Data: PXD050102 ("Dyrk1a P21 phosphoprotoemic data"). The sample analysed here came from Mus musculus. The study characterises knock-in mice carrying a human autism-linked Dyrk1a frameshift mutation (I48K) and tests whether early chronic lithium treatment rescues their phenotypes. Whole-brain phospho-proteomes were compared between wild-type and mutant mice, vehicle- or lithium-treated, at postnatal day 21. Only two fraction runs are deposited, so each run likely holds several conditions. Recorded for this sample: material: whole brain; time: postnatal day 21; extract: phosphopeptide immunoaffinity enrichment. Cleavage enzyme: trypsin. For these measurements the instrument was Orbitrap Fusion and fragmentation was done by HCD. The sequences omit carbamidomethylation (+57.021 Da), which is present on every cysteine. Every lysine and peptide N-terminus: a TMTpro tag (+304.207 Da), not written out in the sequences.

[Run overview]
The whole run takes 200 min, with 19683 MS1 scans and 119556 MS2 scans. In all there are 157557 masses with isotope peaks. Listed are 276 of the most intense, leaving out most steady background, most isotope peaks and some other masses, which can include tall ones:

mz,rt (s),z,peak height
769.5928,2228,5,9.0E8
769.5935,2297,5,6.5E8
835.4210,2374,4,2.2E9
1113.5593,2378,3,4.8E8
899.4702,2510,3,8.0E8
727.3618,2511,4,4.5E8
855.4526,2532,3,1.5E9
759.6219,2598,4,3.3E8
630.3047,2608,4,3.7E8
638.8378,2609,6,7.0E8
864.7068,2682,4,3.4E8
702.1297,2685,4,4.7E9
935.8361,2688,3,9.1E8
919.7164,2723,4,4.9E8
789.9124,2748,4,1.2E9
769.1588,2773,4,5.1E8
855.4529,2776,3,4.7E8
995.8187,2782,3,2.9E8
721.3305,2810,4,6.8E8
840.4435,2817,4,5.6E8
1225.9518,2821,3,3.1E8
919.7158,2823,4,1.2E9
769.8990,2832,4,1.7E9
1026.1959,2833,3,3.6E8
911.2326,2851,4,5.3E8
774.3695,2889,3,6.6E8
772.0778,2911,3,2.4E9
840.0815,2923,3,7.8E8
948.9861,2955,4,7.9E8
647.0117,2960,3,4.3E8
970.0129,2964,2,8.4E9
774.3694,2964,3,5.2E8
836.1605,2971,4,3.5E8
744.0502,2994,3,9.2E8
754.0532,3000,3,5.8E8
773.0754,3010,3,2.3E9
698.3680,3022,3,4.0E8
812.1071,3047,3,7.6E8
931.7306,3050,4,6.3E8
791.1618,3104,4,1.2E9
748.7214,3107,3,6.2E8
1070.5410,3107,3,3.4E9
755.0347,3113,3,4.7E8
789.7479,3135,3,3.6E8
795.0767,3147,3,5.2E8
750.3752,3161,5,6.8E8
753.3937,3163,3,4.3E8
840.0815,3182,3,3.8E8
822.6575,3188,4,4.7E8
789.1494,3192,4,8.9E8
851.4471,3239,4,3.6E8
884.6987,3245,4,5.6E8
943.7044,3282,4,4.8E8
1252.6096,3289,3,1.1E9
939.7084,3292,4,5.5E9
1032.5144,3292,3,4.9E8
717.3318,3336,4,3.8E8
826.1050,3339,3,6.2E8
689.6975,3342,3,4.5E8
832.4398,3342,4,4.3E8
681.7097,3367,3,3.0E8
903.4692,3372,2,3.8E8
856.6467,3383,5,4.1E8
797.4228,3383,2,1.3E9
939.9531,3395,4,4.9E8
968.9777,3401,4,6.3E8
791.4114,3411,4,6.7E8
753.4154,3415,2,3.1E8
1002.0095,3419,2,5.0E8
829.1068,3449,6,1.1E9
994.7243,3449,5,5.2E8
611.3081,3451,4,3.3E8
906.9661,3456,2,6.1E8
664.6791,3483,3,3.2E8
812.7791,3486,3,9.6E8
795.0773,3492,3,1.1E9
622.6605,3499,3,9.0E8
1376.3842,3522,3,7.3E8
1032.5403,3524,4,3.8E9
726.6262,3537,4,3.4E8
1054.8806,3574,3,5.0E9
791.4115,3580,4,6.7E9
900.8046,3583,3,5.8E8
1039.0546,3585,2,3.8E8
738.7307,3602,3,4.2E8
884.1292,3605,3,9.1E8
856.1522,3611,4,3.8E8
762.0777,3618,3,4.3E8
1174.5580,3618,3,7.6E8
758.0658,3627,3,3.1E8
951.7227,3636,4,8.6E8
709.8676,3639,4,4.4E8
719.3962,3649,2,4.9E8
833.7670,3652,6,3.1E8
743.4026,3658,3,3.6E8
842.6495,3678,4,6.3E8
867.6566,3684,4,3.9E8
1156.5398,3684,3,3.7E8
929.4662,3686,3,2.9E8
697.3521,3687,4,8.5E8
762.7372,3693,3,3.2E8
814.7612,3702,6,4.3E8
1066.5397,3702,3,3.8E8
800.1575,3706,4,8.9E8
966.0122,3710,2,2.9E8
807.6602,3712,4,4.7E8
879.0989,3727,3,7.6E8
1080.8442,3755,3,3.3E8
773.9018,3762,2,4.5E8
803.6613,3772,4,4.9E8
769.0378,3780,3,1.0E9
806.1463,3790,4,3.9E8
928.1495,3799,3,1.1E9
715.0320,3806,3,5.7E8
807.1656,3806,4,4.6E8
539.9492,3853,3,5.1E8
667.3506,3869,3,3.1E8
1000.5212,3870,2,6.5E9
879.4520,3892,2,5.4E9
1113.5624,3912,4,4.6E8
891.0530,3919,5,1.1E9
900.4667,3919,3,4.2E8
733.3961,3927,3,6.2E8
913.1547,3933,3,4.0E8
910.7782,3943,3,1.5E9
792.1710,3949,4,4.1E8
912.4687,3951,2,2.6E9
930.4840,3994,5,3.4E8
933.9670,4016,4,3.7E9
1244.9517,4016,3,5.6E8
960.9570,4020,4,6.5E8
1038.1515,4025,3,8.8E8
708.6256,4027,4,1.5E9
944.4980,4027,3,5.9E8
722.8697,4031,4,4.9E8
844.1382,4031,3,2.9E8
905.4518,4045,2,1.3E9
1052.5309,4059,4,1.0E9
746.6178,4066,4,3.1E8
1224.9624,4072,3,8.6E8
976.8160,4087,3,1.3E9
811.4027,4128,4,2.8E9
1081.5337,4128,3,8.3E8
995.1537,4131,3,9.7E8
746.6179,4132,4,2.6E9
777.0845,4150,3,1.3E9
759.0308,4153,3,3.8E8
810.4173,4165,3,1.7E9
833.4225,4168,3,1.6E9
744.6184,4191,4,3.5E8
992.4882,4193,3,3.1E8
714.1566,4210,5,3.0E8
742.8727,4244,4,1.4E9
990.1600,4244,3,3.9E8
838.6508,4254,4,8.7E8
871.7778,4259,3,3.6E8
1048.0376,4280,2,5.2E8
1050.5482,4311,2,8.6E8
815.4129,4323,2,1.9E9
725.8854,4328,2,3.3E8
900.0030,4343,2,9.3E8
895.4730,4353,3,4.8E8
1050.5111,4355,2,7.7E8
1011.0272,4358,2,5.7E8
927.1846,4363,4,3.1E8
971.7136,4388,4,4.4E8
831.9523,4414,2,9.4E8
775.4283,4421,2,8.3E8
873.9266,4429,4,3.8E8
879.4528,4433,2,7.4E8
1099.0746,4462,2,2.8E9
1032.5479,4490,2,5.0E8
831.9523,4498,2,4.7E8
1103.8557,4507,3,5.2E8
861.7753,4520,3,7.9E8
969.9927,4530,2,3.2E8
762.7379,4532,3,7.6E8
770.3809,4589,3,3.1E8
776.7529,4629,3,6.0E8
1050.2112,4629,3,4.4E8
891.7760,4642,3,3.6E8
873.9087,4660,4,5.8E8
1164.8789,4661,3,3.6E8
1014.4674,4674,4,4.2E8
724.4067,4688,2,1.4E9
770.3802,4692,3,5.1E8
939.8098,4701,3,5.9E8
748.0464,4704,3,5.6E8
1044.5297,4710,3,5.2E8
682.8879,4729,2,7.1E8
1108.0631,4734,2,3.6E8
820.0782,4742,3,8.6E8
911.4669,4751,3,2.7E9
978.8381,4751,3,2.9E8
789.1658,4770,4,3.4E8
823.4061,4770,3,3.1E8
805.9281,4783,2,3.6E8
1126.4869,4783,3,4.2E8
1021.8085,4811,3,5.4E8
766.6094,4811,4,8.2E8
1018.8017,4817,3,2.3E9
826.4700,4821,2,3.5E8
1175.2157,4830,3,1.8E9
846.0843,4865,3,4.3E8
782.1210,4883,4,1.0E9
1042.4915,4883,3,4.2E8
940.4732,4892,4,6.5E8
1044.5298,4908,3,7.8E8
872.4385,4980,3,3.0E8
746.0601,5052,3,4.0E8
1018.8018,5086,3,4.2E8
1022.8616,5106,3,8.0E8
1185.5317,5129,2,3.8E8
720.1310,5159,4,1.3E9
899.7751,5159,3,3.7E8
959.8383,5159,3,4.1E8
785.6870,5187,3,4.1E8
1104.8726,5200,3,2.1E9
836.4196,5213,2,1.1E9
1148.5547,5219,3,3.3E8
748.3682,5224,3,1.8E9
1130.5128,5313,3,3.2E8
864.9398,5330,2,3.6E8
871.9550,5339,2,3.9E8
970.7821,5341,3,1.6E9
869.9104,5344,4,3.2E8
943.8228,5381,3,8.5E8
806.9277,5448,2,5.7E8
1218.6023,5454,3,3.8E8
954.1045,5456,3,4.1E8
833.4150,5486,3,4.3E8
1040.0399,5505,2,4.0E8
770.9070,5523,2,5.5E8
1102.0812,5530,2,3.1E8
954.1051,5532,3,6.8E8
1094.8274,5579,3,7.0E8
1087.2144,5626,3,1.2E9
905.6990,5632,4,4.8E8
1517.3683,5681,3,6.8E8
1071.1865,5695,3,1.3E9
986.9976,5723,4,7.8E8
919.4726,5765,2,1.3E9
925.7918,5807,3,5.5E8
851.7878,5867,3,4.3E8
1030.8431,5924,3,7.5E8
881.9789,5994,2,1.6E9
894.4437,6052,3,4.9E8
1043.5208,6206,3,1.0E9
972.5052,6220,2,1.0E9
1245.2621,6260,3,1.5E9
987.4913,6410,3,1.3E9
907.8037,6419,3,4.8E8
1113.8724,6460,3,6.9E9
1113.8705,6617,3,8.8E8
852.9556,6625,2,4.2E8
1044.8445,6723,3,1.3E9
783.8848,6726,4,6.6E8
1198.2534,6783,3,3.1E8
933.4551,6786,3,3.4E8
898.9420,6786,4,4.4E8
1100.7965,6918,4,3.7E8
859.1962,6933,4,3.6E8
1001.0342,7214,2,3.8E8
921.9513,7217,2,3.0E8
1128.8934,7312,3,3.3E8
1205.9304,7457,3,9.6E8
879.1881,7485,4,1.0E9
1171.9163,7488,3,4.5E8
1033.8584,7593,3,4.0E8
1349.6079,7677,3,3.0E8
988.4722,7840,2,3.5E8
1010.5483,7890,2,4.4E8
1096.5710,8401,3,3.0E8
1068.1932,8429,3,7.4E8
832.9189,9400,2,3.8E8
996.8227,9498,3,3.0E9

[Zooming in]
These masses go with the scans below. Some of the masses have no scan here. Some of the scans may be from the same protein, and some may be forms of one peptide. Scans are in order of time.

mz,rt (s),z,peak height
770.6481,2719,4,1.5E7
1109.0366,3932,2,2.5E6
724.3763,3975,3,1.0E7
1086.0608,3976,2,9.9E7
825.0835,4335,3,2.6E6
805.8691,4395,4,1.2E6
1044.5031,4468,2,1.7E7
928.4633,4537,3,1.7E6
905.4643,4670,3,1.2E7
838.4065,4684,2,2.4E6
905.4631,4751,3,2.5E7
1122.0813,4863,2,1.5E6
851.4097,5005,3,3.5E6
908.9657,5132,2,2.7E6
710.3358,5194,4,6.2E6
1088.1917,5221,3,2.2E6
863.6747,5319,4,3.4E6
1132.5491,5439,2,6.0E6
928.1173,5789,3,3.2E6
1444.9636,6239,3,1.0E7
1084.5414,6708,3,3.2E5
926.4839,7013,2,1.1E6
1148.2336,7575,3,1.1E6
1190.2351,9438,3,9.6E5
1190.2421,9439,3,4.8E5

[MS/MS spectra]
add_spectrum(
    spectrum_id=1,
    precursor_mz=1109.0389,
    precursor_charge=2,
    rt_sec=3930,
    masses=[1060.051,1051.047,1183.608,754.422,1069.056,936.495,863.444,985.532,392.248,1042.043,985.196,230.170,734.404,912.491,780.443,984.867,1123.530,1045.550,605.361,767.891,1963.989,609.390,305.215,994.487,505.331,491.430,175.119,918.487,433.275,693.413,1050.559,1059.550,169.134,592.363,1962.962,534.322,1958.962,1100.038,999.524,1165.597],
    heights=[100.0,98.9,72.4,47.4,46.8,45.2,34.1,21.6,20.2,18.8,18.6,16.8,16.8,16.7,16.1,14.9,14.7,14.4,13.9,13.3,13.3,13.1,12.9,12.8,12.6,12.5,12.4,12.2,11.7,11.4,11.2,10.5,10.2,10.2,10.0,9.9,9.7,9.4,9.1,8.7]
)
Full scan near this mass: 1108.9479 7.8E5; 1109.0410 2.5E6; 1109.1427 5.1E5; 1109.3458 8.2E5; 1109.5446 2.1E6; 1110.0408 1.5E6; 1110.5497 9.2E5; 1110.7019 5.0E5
Likeliest peptide: SLSTSSS[+79.9663]PSSGTPGPSGLAR
Confidence: 80%
Also possible: SLSTSS[+79.9663]SPSSGTPGPSGLAR [15%]
Annotation (first sequence): 1060.051 is precursor-H3PO4²⁺; 1183.608 is y13; 754.422 is y8; 936.495 is b7-H3PO4; 392.248 is b1; 912.491 is y10; 780.443 is b5; 305.215 is whole tag; 505.331 is b2; 175.119 is y1; 693.413 is b4; 592.363 is b3; 1100.038 is precursor-H2O²⁺; 999.524 is y11; 1165.597 is y13-H2O

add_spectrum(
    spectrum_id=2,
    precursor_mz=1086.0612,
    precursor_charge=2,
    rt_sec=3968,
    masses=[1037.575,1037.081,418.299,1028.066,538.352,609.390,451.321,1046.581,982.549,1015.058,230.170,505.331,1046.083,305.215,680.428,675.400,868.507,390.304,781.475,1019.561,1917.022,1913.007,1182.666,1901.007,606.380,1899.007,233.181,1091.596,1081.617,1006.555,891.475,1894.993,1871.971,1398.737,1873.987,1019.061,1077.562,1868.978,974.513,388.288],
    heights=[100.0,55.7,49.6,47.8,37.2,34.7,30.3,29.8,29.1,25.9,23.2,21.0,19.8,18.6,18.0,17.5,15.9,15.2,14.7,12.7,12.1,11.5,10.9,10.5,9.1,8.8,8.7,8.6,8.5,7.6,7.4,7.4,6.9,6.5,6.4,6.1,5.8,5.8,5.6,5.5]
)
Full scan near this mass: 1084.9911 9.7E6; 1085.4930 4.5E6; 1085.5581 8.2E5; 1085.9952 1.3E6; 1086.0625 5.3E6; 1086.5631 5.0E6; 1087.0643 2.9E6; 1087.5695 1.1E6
Likeliest peptide: LSTS[+79.9663]SETVNSTAASK
Confidence: 95%
Annotation: 418.299 is b1; 538.352 is y2; 609.390 is y3; 451.321 is y1; 982.549 is y7; 505.331 is b2; 305.215 is whole tag; 680.428 is y4; 675.400 is b4-H3PO4; 868.507 is y6; 390.304 is a1; 781.475 is y5; 1182.666 is y9; 606.380 is b3; 1091.596 is b8-H3PO4; 1081.617 is y8; 891.475 is b6-H3PO4; 1398.737 is y11

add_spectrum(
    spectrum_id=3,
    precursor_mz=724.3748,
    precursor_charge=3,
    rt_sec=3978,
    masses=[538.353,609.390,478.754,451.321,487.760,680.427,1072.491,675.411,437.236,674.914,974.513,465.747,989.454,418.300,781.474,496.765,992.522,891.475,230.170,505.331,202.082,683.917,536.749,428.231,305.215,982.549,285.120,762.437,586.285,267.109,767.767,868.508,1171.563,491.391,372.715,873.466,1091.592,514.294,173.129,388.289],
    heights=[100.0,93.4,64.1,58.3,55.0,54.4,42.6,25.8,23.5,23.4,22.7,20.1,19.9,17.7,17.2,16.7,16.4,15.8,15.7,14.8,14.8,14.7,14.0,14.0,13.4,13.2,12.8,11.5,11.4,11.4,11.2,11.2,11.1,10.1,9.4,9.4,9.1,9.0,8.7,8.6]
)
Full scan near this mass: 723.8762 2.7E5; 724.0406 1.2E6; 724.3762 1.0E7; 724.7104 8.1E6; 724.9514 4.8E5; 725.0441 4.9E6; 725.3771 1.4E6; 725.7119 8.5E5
The same neutral mass as scan 2, in a different charge state and at about the same time. The peaks in common include that scan's b2, y1, y2, y3, y4, y5, y6 and y7.
Likeliest peptide: LSTS[+79.9663]SETVNSTAASK
Confidence: 50%
Also possible: LST[+79.9663]SSETVNSTAASK [30%]; LSTSS[+79.9663]ETVNSTAASK [15%]
Annotation (first sequence): 538.353 is y2; 609.390 is y3; 451.321 is y1; 680.427 is y4; 1072.491 is b7-H2O; 989.454 is b6; 418.300 is b1; 781.474 is y5; 992.522 is b7-H3PO4; 891.475 is b6-H3PO4; 505.331 is b2; 202.082 is internal-NS; 305.215 is whole tag; 982.549 is y7; 762.437 is b5-H3PO4; 868.508 is y6; 1171.563 is b8-H2O; 1091.592 is b8-H3PO4

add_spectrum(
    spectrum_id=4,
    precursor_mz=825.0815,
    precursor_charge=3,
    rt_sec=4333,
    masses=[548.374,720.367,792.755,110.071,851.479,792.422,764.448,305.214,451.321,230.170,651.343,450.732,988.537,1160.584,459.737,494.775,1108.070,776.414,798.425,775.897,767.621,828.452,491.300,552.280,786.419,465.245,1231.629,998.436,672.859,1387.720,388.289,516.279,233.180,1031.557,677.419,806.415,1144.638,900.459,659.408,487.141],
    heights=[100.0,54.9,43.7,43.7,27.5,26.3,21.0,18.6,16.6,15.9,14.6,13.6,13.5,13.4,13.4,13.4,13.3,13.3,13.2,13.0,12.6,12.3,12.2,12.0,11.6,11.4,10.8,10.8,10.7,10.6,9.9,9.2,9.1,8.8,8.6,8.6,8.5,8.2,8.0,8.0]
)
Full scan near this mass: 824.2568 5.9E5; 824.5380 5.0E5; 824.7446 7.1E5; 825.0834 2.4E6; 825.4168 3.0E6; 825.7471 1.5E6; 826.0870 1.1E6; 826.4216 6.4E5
Likeliest peptide: CSVSPT[+79.9663]LLAGN[+0.9840]HSSEPK
Confidence: 90%
Annotation: 548.374 is y2; 720.367 is b4-H2O; 792.755 is precursor-H3PO4³⁺ M+1; 110.071 is imm. H; 851.479 is y5; 792.422 is precursor-H3PO4³⁺; 764.448 is y4; 305.214 is whole tag; 451.321 is y1; 651.343 is b3; 988.537 is y6; 1160.584 is y8; 494.775 is y6²⁺; 552.280 is b2; 465.245 is b1; 1231.629 is y9; 998.436 is b6-H2O; 672.859 is y10²⁺; 1387.720 is b11-H3PO4; 1031.557 is b7-H3PO4; 677.419 is y3; 806.415 is b13-H3PO4²⁺; 1144.638 is b8-H3PO4; 659.408 is y3-H2O

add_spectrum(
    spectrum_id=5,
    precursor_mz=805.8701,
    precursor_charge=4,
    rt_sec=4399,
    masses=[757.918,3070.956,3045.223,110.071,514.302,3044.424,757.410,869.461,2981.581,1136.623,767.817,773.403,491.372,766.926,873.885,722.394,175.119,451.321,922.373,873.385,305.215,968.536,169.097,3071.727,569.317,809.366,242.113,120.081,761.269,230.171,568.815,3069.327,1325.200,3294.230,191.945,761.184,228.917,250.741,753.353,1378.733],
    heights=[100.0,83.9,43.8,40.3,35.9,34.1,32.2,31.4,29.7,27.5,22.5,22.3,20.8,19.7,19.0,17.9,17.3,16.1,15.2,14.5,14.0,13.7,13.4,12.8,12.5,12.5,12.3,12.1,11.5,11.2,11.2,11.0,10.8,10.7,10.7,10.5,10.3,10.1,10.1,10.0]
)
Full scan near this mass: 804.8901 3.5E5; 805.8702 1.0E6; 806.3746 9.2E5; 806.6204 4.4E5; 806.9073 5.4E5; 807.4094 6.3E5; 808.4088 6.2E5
Likeliest peptide: SCS[+79.9663]MELHGEGNQEPGSPAVFAHPLER
Confidence: 50%
Also possible: S[+79.9663]CSMELHGEGNQEPGSPAVFAHPLER [35%]
Annotation (first sequence): 110.071 is imm. H; 514.302 is y4; 869.461 is y7; 1136.623 is y10; 873.885 is b13-H3PO4²⁺ M+1; 722.394 is y6; 175.119 is y1; 922.373 is b13²⁺; 873.385 is b13-H3PO4²⁺; 305.215 is whole tag; 968.536 is y8; 569.317 is y10²⁺ M+1; 242.113 is internal-PGS; 120.081 is imm. F; 568.815 is y10²⁺

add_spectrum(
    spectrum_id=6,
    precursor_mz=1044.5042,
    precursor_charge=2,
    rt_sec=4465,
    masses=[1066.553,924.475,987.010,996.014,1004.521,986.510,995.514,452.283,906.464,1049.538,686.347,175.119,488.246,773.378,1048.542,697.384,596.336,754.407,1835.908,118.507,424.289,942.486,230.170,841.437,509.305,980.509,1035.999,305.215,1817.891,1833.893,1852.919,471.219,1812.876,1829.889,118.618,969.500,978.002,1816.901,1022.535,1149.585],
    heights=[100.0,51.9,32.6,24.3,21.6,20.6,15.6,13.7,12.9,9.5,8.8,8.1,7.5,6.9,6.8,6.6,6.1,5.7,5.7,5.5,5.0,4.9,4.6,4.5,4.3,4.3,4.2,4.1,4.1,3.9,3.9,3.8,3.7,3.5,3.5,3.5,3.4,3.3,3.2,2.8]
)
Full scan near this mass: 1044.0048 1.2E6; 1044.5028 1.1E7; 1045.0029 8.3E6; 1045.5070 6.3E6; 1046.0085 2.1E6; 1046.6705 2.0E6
Likeliest peptide: FGSTGST[+79.9663]PPVSPTPSER
Confidence: 99%
Annotation: 1066.553 is y10; 924.475 is b7-H3PO4; 996.014 is precursor-H3PO4²⁺ M+1; 995.514 is precursor-H3PO4²⁺; 452.283 is b1; 686.347 is y6; 175.119 is y1; 488.246 is y4; 773.378 is y7; 1048.542 is y10-H2O; 697.384 is b4; 596.336 is b3; 754.407 is b5; 424.289 is a1; 841.437 is b6; 509.305 is b2; 305.215 is whole tag; 471.219 is y4-NH3; 969.500 is y9; 1149.585 is y11-H3PO4

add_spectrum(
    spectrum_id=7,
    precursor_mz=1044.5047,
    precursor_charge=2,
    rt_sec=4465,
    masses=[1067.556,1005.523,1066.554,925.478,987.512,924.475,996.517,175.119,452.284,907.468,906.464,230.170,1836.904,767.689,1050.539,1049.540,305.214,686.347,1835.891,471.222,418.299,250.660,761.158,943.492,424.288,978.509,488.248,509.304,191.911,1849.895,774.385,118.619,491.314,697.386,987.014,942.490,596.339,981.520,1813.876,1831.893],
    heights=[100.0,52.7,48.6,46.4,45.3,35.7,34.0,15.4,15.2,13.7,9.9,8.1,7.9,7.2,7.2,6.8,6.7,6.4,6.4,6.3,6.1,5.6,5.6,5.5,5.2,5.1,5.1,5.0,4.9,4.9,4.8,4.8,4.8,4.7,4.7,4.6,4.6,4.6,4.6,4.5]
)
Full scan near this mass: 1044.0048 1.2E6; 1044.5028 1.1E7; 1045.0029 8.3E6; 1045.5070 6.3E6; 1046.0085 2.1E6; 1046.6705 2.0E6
Same precursor as scan 6 and at about the same time. Shared peaks include that scan's b1, b2, b3, b4, y1, y4, y6 and y10.
Likeliest peptide: FGSTGST[+79.9663]PPVSPTPSER
Confidence: 55%
Also possible: FGSTGS[+79.9663]TPPVSPTPSER [40%]
Annotation (first sequence): 1066.554 is y10; 924.475 is b7-H3PO4; 175.119 is y1; 452.284 is b1; 305.214 is whole tag; 686.347 is y6; 471.222 is y4-NH3; 424.288 is a1; 488.248 is y4; 509.304 is b2; 697.386 is b4; 596.339 is b3

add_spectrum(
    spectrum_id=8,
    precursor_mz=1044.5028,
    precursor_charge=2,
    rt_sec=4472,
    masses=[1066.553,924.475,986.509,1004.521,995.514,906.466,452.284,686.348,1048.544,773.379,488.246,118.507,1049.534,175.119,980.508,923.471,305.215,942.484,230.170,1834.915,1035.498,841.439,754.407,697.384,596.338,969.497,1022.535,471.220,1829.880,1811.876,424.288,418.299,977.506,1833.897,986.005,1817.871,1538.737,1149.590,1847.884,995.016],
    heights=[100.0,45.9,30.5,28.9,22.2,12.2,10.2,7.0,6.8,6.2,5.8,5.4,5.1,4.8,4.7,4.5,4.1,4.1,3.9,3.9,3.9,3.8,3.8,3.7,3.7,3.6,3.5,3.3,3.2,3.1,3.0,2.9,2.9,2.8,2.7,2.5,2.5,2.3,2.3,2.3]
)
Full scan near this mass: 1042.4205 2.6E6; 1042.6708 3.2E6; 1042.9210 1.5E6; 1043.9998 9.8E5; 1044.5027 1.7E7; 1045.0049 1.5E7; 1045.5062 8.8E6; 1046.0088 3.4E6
Same precursor as scan 6 and at about the same time. Recurring here: scan 6's b5, b6, y1, y4, y6, y7, y9 and y10.
Likeliest peptide: FGSTGST[+79.9663]PPVSPTPSER
Confidence: 98%
Annotation: 1066.553 is y10; 924.475 is b7-H3PO4; 995.514 is precursor-H3PO4²⁺; 452.284 is b1; 686.348 is y6; 1048.544 is y10-H2O; 773.379 is y7; 488.246 is y4; 1049.534 is y10-NH3; 175.119 is y1; 305.215 is whole tag; 1035.498 is precursor-H2O²⁺; 841.439 is b6; 754.407 is b5; 697.384 is b4; 596.338 is b3; 969.497 is y9; 471.220 is y4-NH3; 424.288 is a1; 1538.737 is y16-H3PO4; 1149.590 is y11-H3PO4

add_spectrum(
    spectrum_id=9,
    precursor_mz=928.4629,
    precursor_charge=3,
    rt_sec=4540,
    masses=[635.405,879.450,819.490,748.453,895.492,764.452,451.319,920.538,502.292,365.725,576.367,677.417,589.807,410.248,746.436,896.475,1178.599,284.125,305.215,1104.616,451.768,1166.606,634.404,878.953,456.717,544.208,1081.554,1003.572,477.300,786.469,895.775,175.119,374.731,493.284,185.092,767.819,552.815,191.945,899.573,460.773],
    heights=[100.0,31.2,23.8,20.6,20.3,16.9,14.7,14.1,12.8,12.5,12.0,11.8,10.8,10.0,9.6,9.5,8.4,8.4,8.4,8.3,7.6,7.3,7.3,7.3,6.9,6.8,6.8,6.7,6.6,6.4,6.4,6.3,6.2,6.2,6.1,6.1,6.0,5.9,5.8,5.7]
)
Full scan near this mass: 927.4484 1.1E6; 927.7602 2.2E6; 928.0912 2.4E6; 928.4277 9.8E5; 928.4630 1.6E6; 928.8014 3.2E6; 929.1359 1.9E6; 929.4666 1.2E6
Likeliest peptide: ATVTAATT[+79.9663]TTGSASPGEMEPSK
Confidence: 80%
Also possible: ATVTAATTT[+79.9663]TGSASPGEMEPSK [5%]; ATVTAATTTTGSAS[+79.9663]PGEMEPSK [5%]
Annotation (first sequence): 635.405 is y3; 819.490 is b6; 748.453 is b5; 895.492 is y5; 764.452 is y4; 451.319 is y1; 920.538 is b7; 576.367 is b3; 677.417 is b4; 589.807 is y8²⁺; 746.436 is y4-H2O; 1178.599 is y8; 284.125 is internal-PGE; 305.215 is whole tag; 1104.616 is b9-H3PO4; 544.208 is internal-PGEME; 1081.554 is y7; 1003.572 is b8-H3PO4; 477.300 is b2; 185.092 is internal-SP

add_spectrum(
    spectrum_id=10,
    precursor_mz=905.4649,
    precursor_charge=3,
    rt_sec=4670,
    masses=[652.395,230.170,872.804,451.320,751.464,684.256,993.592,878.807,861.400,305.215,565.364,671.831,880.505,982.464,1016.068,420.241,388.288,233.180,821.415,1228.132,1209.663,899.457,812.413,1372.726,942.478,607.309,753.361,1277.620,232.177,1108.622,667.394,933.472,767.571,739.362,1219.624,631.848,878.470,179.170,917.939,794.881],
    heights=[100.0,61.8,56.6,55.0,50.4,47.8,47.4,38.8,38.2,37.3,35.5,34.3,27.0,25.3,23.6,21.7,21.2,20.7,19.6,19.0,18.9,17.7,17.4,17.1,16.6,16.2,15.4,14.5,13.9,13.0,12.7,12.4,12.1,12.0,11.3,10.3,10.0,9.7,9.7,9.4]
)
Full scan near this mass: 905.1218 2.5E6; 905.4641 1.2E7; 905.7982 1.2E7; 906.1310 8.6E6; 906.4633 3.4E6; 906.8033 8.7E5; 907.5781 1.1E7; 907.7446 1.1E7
Likeliest peptide: NCTDPAIHEFPTDLFSNK
Confidence: 45%
Annotation: 652.395 is y3; 451.320 is y1; 305.215 is whole tag; 565.364 is y2; 671.831 is b9²⁺; 899.457 is precursor-H2O³⁺; 1372.726 is y9; 607.309 is b8²⁺

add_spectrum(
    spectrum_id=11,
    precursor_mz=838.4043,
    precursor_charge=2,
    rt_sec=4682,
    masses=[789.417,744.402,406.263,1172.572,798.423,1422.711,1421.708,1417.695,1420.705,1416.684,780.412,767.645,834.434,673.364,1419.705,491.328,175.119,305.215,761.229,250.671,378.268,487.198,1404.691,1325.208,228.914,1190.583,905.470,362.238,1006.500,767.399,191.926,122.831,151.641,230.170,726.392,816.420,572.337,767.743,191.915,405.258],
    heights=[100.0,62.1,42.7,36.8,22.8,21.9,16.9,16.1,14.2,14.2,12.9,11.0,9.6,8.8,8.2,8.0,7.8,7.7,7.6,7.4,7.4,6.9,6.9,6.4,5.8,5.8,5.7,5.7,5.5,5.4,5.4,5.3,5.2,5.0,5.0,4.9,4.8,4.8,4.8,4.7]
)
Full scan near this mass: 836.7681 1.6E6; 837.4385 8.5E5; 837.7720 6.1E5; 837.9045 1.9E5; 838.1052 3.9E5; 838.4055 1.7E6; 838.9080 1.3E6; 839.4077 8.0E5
Likeliest peptide: TPS[+79.9663]FDAPNSLSR
Confidence: 90%
Annotation: 789.417 is precursor-H3PO4²⁺; 744.402 is y7; 406.263 is b1; 1172.572 is y11-H3PO4; 834.434 is b5-H3PO4; 673.364 is y6; 175.119 is y1; 305.215 is whole tag; 378.268 is a1; 905.470 is b6-H3PO4; 1006.500 is y9; 726.392 is y7-H2O; 572.337 is b3-H3PO4

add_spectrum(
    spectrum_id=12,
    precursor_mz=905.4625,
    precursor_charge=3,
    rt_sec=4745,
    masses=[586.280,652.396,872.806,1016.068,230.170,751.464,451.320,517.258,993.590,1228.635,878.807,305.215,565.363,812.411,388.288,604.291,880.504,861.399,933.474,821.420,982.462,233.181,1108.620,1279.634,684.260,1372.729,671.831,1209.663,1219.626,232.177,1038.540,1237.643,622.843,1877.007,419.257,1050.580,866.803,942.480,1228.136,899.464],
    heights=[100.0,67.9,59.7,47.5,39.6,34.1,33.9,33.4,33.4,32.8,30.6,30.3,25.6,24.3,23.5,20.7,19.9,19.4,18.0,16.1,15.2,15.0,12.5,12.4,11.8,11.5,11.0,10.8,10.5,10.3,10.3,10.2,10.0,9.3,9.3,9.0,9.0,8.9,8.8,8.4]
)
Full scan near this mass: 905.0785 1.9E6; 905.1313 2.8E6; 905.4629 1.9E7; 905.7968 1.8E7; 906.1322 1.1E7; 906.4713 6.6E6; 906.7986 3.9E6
Likeliest peptide: NCTDPAIHEFPTDLFSNK
Confidence: 80%
Annotation: 652.396 is y3; 451.320 is y1; 305.215 is whole tag; 565.363 is y2; 419.257 is b1; 899.464 is precursor-H2O³⁺

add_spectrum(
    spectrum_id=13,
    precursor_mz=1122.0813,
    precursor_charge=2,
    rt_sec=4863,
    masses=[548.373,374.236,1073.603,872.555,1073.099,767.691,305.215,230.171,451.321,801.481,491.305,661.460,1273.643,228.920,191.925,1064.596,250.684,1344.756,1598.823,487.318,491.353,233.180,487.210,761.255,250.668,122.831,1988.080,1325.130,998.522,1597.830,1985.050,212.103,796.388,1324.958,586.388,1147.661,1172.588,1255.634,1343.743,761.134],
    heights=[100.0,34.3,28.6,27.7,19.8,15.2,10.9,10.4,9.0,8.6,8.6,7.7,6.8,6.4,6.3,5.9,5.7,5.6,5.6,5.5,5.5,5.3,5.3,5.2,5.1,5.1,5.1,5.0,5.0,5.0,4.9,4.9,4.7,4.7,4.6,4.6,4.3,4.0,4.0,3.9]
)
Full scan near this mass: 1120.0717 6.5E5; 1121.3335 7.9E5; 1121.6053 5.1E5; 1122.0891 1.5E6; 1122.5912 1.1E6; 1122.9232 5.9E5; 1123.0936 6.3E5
Likeliest peptide: S[+79.9663]PLNQGDSSTPNLPK
Confidence: 98%
Annotation: 548.373 is y2; 1073.603 is precursor-H3PO4²⁺ M+1; 872.555 is y5; 1073.099 is precursor-H3PO4²⁺; 305.215 is whole tag; 451.321 is y1; 661.460 is y3; 1273.643 is b10-H3PO4; 1598.823 is b13-H3PO4 M+1; 998.522 is b7-H3PO4; 1597.830 is b13-H3PO4; 212.103 is internal-PN; 796.388 is b4; 1147.661 is y8; 1172.588 is b9-H3PO4

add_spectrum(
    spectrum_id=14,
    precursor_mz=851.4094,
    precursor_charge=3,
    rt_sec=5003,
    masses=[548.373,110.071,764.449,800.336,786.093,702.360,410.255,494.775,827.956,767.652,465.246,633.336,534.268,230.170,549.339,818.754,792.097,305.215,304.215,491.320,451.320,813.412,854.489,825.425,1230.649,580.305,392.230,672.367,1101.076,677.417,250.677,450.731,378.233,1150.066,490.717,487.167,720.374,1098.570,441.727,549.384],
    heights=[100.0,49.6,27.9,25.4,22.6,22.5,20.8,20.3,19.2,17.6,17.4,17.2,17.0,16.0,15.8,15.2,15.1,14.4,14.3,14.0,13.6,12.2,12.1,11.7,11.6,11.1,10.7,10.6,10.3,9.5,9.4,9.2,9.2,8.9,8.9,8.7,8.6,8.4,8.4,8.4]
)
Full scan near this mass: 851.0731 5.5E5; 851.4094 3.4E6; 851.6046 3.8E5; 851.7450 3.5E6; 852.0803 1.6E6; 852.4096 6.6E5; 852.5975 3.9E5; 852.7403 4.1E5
Compared with scan 4, the neutral mass is about 78.98 Da heavier. Shared peaks include that scan's b1, y1, y2, y3, y4 and y6²⁺.
Likeliest peptide: CS[+79.9663]VS[+79.9663]PTLLAGNHSSEPK
Confidence: 95%
Also possible: CS[+79.9663]VSPT[+79.9663]LLAGNHSSEPK [5%]
Annotation (first sequence): 548.373 is y2; 110.071 is imm. H; 764.449 is y4; 800.336 is b4-H3PO4; 494.775 is y6²⁺; 827.956 is y13²⁺; 465.246 is b1; 633.336 is b3-H3PO4; 534.268 is b2-H3PO4; 818.754 is precursor-H3PO4³⁺; 305.215 is whole tag; 451.320 is y1; 1230.649 is y9; 580.305 is y8²⁺; 672.367 is y10²⁺; 677.417 is y3

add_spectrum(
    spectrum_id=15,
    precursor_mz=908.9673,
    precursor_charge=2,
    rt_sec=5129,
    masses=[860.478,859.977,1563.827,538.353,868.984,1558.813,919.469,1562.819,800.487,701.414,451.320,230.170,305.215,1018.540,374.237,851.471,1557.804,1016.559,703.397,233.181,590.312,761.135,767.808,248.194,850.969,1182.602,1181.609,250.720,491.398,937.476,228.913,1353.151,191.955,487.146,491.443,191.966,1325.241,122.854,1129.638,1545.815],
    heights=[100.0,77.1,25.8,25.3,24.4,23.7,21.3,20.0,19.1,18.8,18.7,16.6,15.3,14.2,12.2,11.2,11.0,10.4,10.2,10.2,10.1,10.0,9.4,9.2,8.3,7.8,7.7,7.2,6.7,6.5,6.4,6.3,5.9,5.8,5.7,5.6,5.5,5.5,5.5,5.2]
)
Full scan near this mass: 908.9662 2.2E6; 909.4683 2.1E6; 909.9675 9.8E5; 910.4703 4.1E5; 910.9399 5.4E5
Likeliest peptide: S[+79.9663]SELTDVYSK
Confidence: 95%
Annotation: 860.478 is precursor-H3PO4²⁺ M+1; 859.977 is precursor-H3PO4²⁺; 538.353 is y2; 919.469 is b6-H3PO4; 800.487 is y4; 701.414 is y3; 451.320 is y1; 305.215 is whole tag; 1018.540 is b7-H3PO4; 1016.559 is y6; 703.397 is b4-H3PO4; 590.312 is b3-H3PO4; 1182.602 is b8-H3PO4 M+1; 1181.609 is b8-H3PO4; 1129.638 is y7

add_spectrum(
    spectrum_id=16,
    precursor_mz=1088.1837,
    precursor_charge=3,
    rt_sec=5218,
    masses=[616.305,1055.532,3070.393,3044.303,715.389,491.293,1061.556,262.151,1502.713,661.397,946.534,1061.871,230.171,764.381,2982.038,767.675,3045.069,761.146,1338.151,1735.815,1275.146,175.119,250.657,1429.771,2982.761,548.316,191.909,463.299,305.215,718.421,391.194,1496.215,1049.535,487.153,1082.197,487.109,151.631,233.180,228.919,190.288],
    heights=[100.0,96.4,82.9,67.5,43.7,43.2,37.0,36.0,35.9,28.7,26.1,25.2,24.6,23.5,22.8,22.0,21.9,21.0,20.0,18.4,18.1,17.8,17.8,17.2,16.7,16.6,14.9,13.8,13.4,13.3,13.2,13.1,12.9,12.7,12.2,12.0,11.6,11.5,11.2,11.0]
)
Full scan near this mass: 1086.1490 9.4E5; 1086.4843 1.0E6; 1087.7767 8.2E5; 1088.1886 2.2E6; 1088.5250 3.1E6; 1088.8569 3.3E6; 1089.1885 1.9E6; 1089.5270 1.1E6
Likeliest peptide: WGLGLDDEGSSQGEPQSKS[+79.9663]PQESR
Confidence: 85%
Also possible: WGLGLDDEGSSQGEPQS[+79.9663]KSPQESR [5%]
Annotation (first sequence): 616.305 is y5; 1055.532 is precursor-H3PO4³⁺; 715.389 is y10-H3PO4²⁺; 491.293 is b1; 1061.556 is b7; 262.151 is y2; 661.397 is b3; 946.534 is b6; 764.381 is y10²⁺; 1735.815 is b14; 1275.146 is b19-H3PO4²⁺; 175.119 is y1; 1429.771 is y10-H3PO4; 548.316 is b2; 463.299 is a1; 305.215 is whole tag; 718.421 is b4; 391.194 is y3

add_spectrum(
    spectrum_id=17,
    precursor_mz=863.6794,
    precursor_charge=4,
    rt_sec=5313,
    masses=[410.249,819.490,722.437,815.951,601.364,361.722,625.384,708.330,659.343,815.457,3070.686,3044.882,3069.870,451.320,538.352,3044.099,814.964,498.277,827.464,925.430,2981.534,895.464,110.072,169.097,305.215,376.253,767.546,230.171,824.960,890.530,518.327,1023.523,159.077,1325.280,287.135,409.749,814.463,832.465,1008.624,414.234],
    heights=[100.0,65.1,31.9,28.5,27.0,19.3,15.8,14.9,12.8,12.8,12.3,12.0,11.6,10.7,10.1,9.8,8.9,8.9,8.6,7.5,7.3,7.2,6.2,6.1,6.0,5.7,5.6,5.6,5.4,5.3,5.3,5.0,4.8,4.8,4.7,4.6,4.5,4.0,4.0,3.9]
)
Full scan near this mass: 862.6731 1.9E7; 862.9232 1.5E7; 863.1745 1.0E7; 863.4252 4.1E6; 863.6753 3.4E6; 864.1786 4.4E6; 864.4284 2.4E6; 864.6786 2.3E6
Likeliest peptide: APWPAAPVT[+79.9663]RCADTARPLPGS[+79.9663]RLQGWR
Confidence: 25%
Also possible: APWPAAPVTRCADT[+79.9663]ARPLPGS[+79.9663]RLQGWR [25%]; APWPAAPVT[+79.9663]RCADT[+79.9663]ARPLPGSRLQGWR [10%]
Annotation (first sequence): 815.457 is y6; 827.464 is b5; 895.464 is y15²⁺; 305.215 is whole tag; 376.253 is b1

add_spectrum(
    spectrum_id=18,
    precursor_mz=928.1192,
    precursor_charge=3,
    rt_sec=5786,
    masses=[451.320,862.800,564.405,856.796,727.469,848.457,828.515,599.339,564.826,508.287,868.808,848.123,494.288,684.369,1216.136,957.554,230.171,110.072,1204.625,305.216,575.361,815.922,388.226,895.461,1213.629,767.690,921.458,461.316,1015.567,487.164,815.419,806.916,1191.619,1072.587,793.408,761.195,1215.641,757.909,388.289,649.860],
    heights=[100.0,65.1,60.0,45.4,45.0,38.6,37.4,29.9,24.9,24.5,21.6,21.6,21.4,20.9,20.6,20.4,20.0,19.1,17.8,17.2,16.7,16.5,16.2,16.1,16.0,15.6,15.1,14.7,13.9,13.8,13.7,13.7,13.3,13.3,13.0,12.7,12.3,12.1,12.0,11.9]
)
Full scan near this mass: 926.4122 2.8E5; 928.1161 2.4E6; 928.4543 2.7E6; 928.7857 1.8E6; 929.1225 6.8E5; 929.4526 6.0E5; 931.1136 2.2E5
Likeliest peptide: RNPNTQLS[+79.9663]TS[+79.9663]FDETYIK
Confidence: 90%
Also possible: RNPNTQLST[+79.9663]S[+79.9663]FDETYIK [5%]
Annotation (first sequence): 451.320 is y1; 564.405 is y2; 727.469 is y3; 828.515 is y4; 599.339 is b8-H3PO4²⁺; 564.826 is b7²⁺; 508.287 is b6²⁺; 957.554 is y5; 305.216 is whole tag; 575.361 is b2; 895.461 is precursor-H3PO4³⁺; 461.316 is b1; 1015.567 is b6; 1072.587 is y6; 649.860 is b9-H3PO4²⁺

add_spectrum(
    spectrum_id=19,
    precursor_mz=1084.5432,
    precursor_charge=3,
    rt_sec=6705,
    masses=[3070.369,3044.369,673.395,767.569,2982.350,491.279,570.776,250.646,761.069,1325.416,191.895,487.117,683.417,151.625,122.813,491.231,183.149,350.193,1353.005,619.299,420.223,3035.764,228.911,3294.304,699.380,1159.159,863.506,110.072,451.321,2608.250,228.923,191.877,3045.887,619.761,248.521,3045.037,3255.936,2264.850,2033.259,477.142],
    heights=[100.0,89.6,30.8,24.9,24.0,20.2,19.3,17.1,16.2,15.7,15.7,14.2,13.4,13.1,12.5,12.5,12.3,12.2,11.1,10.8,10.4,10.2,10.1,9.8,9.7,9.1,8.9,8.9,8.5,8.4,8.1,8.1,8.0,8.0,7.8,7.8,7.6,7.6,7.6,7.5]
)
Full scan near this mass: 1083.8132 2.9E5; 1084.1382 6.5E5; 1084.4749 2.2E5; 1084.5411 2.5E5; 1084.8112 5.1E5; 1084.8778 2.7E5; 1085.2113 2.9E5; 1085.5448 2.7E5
Likeliest peptide: HLQPT[+79.9663]PEPQS[+79.9663]PTEPPAWGSSIVK
Confidence: 40%
Also possible: HLQPTPEPQS[+79.9663]PT[+79.9663]EPPAWGSSIVK [5%]
Annotation (first sequence): 673.395 is y10²⁺; 683.417 is b3; 863.506 is b5-H3PO4; 110.072 is imm. H; 451.321 is y1

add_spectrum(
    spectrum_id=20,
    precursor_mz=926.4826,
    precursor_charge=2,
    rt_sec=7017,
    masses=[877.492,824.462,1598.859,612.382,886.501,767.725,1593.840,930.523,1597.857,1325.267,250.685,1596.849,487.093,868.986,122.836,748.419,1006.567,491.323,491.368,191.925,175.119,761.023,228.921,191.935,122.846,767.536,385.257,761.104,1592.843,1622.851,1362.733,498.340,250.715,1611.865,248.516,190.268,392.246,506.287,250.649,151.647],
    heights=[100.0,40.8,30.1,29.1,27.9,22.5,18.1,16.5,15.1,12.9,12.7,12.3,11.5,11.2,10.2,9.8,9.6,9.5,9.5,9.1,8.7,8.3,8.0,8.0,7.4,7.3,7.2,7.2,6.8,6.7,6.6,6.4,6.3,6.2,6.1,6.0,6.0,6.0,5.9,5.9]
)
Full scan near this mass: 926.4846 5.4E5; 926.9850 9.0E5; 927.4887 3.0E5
Likeliest peptide: SNLELS[+79.9663]PDNLPLR
Confidence: 99%
Annotation: 877.492 is precursor-H3PO4²⁺; 824.462 is y7; 612.382 is y5; 930.523 is b6-H3PO4; 748.419 is b4; 1006.567 is y9-H3PO4; 175.119 is y1; 385.257 is y3; 1362.733 is y12-H3PO4; 498.340 is y4; 392.246 is b1; 506.287 is b2

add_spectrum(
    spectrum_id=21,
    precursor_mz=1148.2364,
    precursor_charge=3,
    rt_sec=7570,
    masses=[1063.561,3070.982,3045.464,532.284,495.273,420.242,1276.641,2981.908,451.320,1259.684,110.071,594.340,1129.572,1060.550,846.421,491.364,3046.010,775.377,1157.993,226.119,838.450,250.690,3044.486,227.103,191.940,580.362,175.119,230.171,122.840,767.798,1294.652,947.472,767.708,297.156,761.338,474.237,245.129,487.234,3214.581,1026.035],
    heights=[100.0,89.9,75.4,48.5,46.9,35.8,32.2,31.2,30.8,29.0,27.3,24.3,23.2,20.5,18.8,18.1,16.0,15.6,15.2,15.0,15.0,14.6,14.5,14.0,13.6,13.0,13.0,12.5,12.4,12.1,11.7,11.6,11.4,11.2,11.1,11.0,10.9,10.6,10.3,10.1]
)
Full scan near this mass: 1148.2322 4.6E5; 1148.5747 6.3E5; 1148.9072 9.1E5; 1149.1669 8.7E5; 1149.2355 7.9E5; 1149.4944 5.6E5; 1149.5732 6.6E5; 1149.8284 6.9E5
Likeliest peptide: DPEEATLSFPAQSLS[+79.9663]PEPVPQEEEK
Confidence: 75%
Also possible: DPEEATLSFPAQS[+79.9663]LSPEPVPQEEEK [15%]
Annotation (first sequence): 1063.561 is y6; 532.284 is y6²⁺; 420.242 is b1; 1276.641 is b9-H2O; 451.320 is y1; 1259.684 is y8; 1129.572 is b8-H2O; 1060.550 is b7; 846.421 is b5; 775.377 is b4; 226.119 is internal-PQ; 838.450 is y4; 227.103 is internal-PE; 580.362 is y2; 1294.652 is b9; 947.472 is b6; 297.156 is internal-PAQ; 245.129 is internal-FP; 1026.035 is y16-H3PO4²⁺

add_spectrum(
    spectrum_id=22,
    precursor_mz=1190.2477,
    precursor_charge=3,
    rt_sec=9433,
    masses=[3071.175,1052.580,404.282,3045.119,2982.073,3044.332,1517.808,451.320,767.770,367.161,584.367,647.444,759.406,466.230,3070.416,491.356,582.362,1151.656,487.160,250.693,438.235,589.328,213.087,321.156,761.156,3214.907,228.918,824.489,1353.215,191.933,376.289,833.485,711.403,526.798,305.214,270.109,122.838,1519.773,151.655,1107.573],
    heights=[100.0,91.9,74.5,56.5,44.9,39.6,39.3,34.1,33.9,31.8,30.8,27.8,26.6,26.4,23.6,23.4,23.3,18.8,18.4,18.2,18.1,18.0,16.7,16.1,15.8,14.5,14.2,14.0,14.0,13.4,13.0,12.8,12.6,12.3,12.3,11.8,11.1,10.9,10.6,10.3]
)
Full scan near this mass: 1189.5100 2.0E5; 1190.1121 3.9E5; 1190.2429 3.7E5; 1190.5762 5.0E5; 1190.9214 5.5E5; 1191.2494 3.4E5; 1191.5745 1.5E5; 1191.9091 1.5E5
Likeliest peptide: VPT[+79.9663]PSS[+79.9663]VTSAETSSQQPGPDVPMLEMK
Confidence: 15%
Also possible: VPT[+79.9663]PS[+79.9663]SVTSAETSSQQPGPDVPMLEMK [10%]; VPT[+79.9663]PSSVTS[+79.9663]AETSSQQPGPDVPMLEMK [10%]; VPT[+79.9663]PSSVTSAETS[+79.9663]SQQPGPDVPMLEMK [10%]
Annotation (first sequence): 1052.580 is y6; 404.282 is b1; 1517.808 is y11; 451.320 is y1; 367.161 is internal-PGPD; 759.406 is y11²⁺; 466.230 is internal-PGPDV; 582.362 is y2; 1151.656 is y7; 824.489 is y4; 376.289 is a1; 711.403 is y3; 526.798 is y6²⁺; 305.214 is whole tag; 270.109 is internal-GPD

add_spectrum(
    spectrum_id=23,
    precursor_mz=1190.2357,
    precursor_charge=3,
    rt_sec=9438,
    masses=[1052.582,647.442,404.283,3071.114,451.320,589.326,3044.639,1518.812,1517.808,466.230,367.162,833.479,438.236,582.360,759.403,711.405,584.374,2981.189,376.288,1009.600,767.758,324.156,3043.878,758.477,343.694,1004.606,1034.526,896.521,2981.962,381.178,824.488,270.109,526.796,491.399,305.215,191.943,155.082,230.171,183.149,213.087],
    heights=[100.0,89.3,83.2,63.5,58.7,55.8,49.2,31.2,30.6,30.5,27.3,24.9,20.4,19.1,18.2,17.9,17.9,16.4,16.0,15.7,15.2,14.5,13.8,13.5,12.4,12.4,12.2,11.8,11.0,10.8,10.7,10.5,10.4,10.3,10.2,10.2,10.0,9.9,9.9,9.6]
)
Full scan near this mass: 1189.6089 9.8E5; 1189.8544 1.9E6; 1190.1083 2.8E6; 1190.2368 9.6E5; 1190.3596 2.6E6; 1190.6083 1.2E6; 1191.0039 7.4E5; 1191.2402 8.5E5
Likeliest peptide: VPT[+79.9663]PSS[+79.9663]VTSAETSSQQPGPDVPMLEMK
Confidence: 30%
Also possible: VPT[+79.9663]PS[+79.9663]SVTSAETSSQQPGPDVPMLEMK [25%]; VPTPS[+79.9663]S[+79.9663]VTSAETSSQQPGPDVPMLEMK [5%]; VPT[+79.9663]PSSVTS[+79.9663]AETSSQQPGPDVPMLEMK [5%]
Annotation (first sequence): 1052.582 is y6; 404.283 is b1; 451.320 is y1; 1518.812 is y11 M+1; 1517.808 is y11; 466.230 is internal-PGPDV; 367.162 is internal-PGPD; 582.360 is y2; 759.403 is y11²⁺; 711.405 is y3; 584.374 is b3-H3PO4; 376.288 is a1; 1034.526 is b7-H3PO4; 824.488 is y4; 270.109 is internal-GPD; 526.796 is y6²⁺; 305.215 is whole tag

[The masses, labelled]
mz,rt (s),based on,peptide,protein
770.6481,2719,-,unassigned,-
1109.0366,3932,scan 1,SLSTSSS[+79.9663]PSSGTPGPSGLAR (site uncertain),Mrtfa
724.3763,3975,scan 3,LSTS[+79.9663]SETVNSTAASK (site uncertain),Nyap2
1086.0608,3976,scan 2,LSTS[+79.9663]SETVNSTAASK,Nyap2
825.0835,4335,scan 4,CSVSPT[+79.9663]LLAGN[+0.9840]HSSEPK,Nyap2
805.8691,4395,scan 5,SCS[+79.9663]MELHGEGNQEPGSPAVFAHPLER (site uncertain),Dennd4c
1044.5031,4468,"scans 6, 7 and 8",FGSTGST[+79.9663]PPVSPTPSER,Mrtfa
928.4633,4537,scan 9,ATVTAATT[+79.9663]TTGSASPGEMEPSK (site uncertain),Kdm1b
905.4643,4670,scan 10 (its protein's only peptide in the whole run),NCTDPAIHEFPTDLFSNK (only a guess),"Slc24a4, if the peptide is right (rests on one peptide)"
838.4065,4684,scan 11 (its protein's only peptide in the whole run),TPS[+79.9663]FDAPNSLSR,Zfp280b (rests on one peptide)
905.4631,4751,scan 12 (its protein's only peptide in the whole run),NCTDPAIHEFPTDLFSNK (uncertain),"Slc24a4, if the peptide is right (rests on one peptide)"
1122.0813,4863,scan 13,S[+79.9663]PLNQGDSSTPNLPK,Crebbp
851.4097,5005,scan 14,CS[+79.9663]VS[+79.9663]PTLLAGNHSSEPK (site uncertain),Nyap2
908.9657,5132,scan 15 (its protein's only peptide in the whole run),S[+79.9663]SELTDVYSK,Ankrd12 (rests on one peptide)
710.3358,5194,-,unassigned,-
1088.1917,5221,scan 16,WGLGLDDEGSSQGEPQSKS[+79.9663]PQESR (site uncertain),Crebbp
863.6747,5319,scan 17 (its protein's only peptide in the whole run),APWPAAPVT[+79.9663]RCADTARPLPGS[+79.9663]RLQGWR (only a guess),"Evx1, if the peptide is right (rests on one peptide)"
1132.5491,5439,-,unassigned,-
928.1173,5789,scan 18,RNPNTQLS[+79.9663]TS[+79.9663]FDETYIK (site uncertain),Nyap2
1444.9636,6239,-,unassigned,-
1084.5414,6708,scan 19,HLQPT[+79.9663]PEPQS[+79.9663]PTEPPAWGSSIVK (only a guess),"Dennd4c, if the peptide is right"
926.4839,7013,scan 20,SNLELS[+79.9663]PDNLPLR,Kdm1b
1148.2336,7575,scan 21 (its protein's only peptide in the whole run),DPEEATLSFPAQSLS[+79.9663]PEPVPQEEEK (site uncertain),Apbb1 (rests on one peptide)
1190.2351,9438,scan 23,VPT[+79.9663]PSS[+79.9663]VTSAETSSQQPGPDVPMLEMK (only a guess),"Crebbp, if the peptide is right"
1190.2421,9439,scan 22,VPT[+79.9663]PSS[+79.9663]VTSAETSSQQPGPDVPMLEMK (only a guess),"Crebbp, if the peptide is right"

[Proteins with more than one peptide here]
- Scans 1, 6, 7 and 8: 2 peptides of Myocardin-related transcription factor A (Mrtfa, Q8K4J6). These scans cover residues 349-368 and 482-498 of its 964 residues.
- Scans 2, 3, 4, 14 and 18: 3 peptides of Neuronal tyrosine-phosphorylated phosphoinositide-3-kinase adapter 2 (Nyap2, Q8BM65). These scans cover residues 151-165, 229-245 and 625-641 of its 682 residues.
- Scans 9 and 20: 2 peptides of Lysine-specific histone demethylase 1B (Kdm1b, Q8CIG3). These scans cover residues 12-24 and 240-261 of its 826 residues.
- Scans 13 and 16: 2 peptides of Histone lysine acetyltransferase CREBBP (Crebbp, P45481). These scans cover residues 120-134 and 1746-1769 of its 2441 residues. Scans 22 and 23 may belong here too.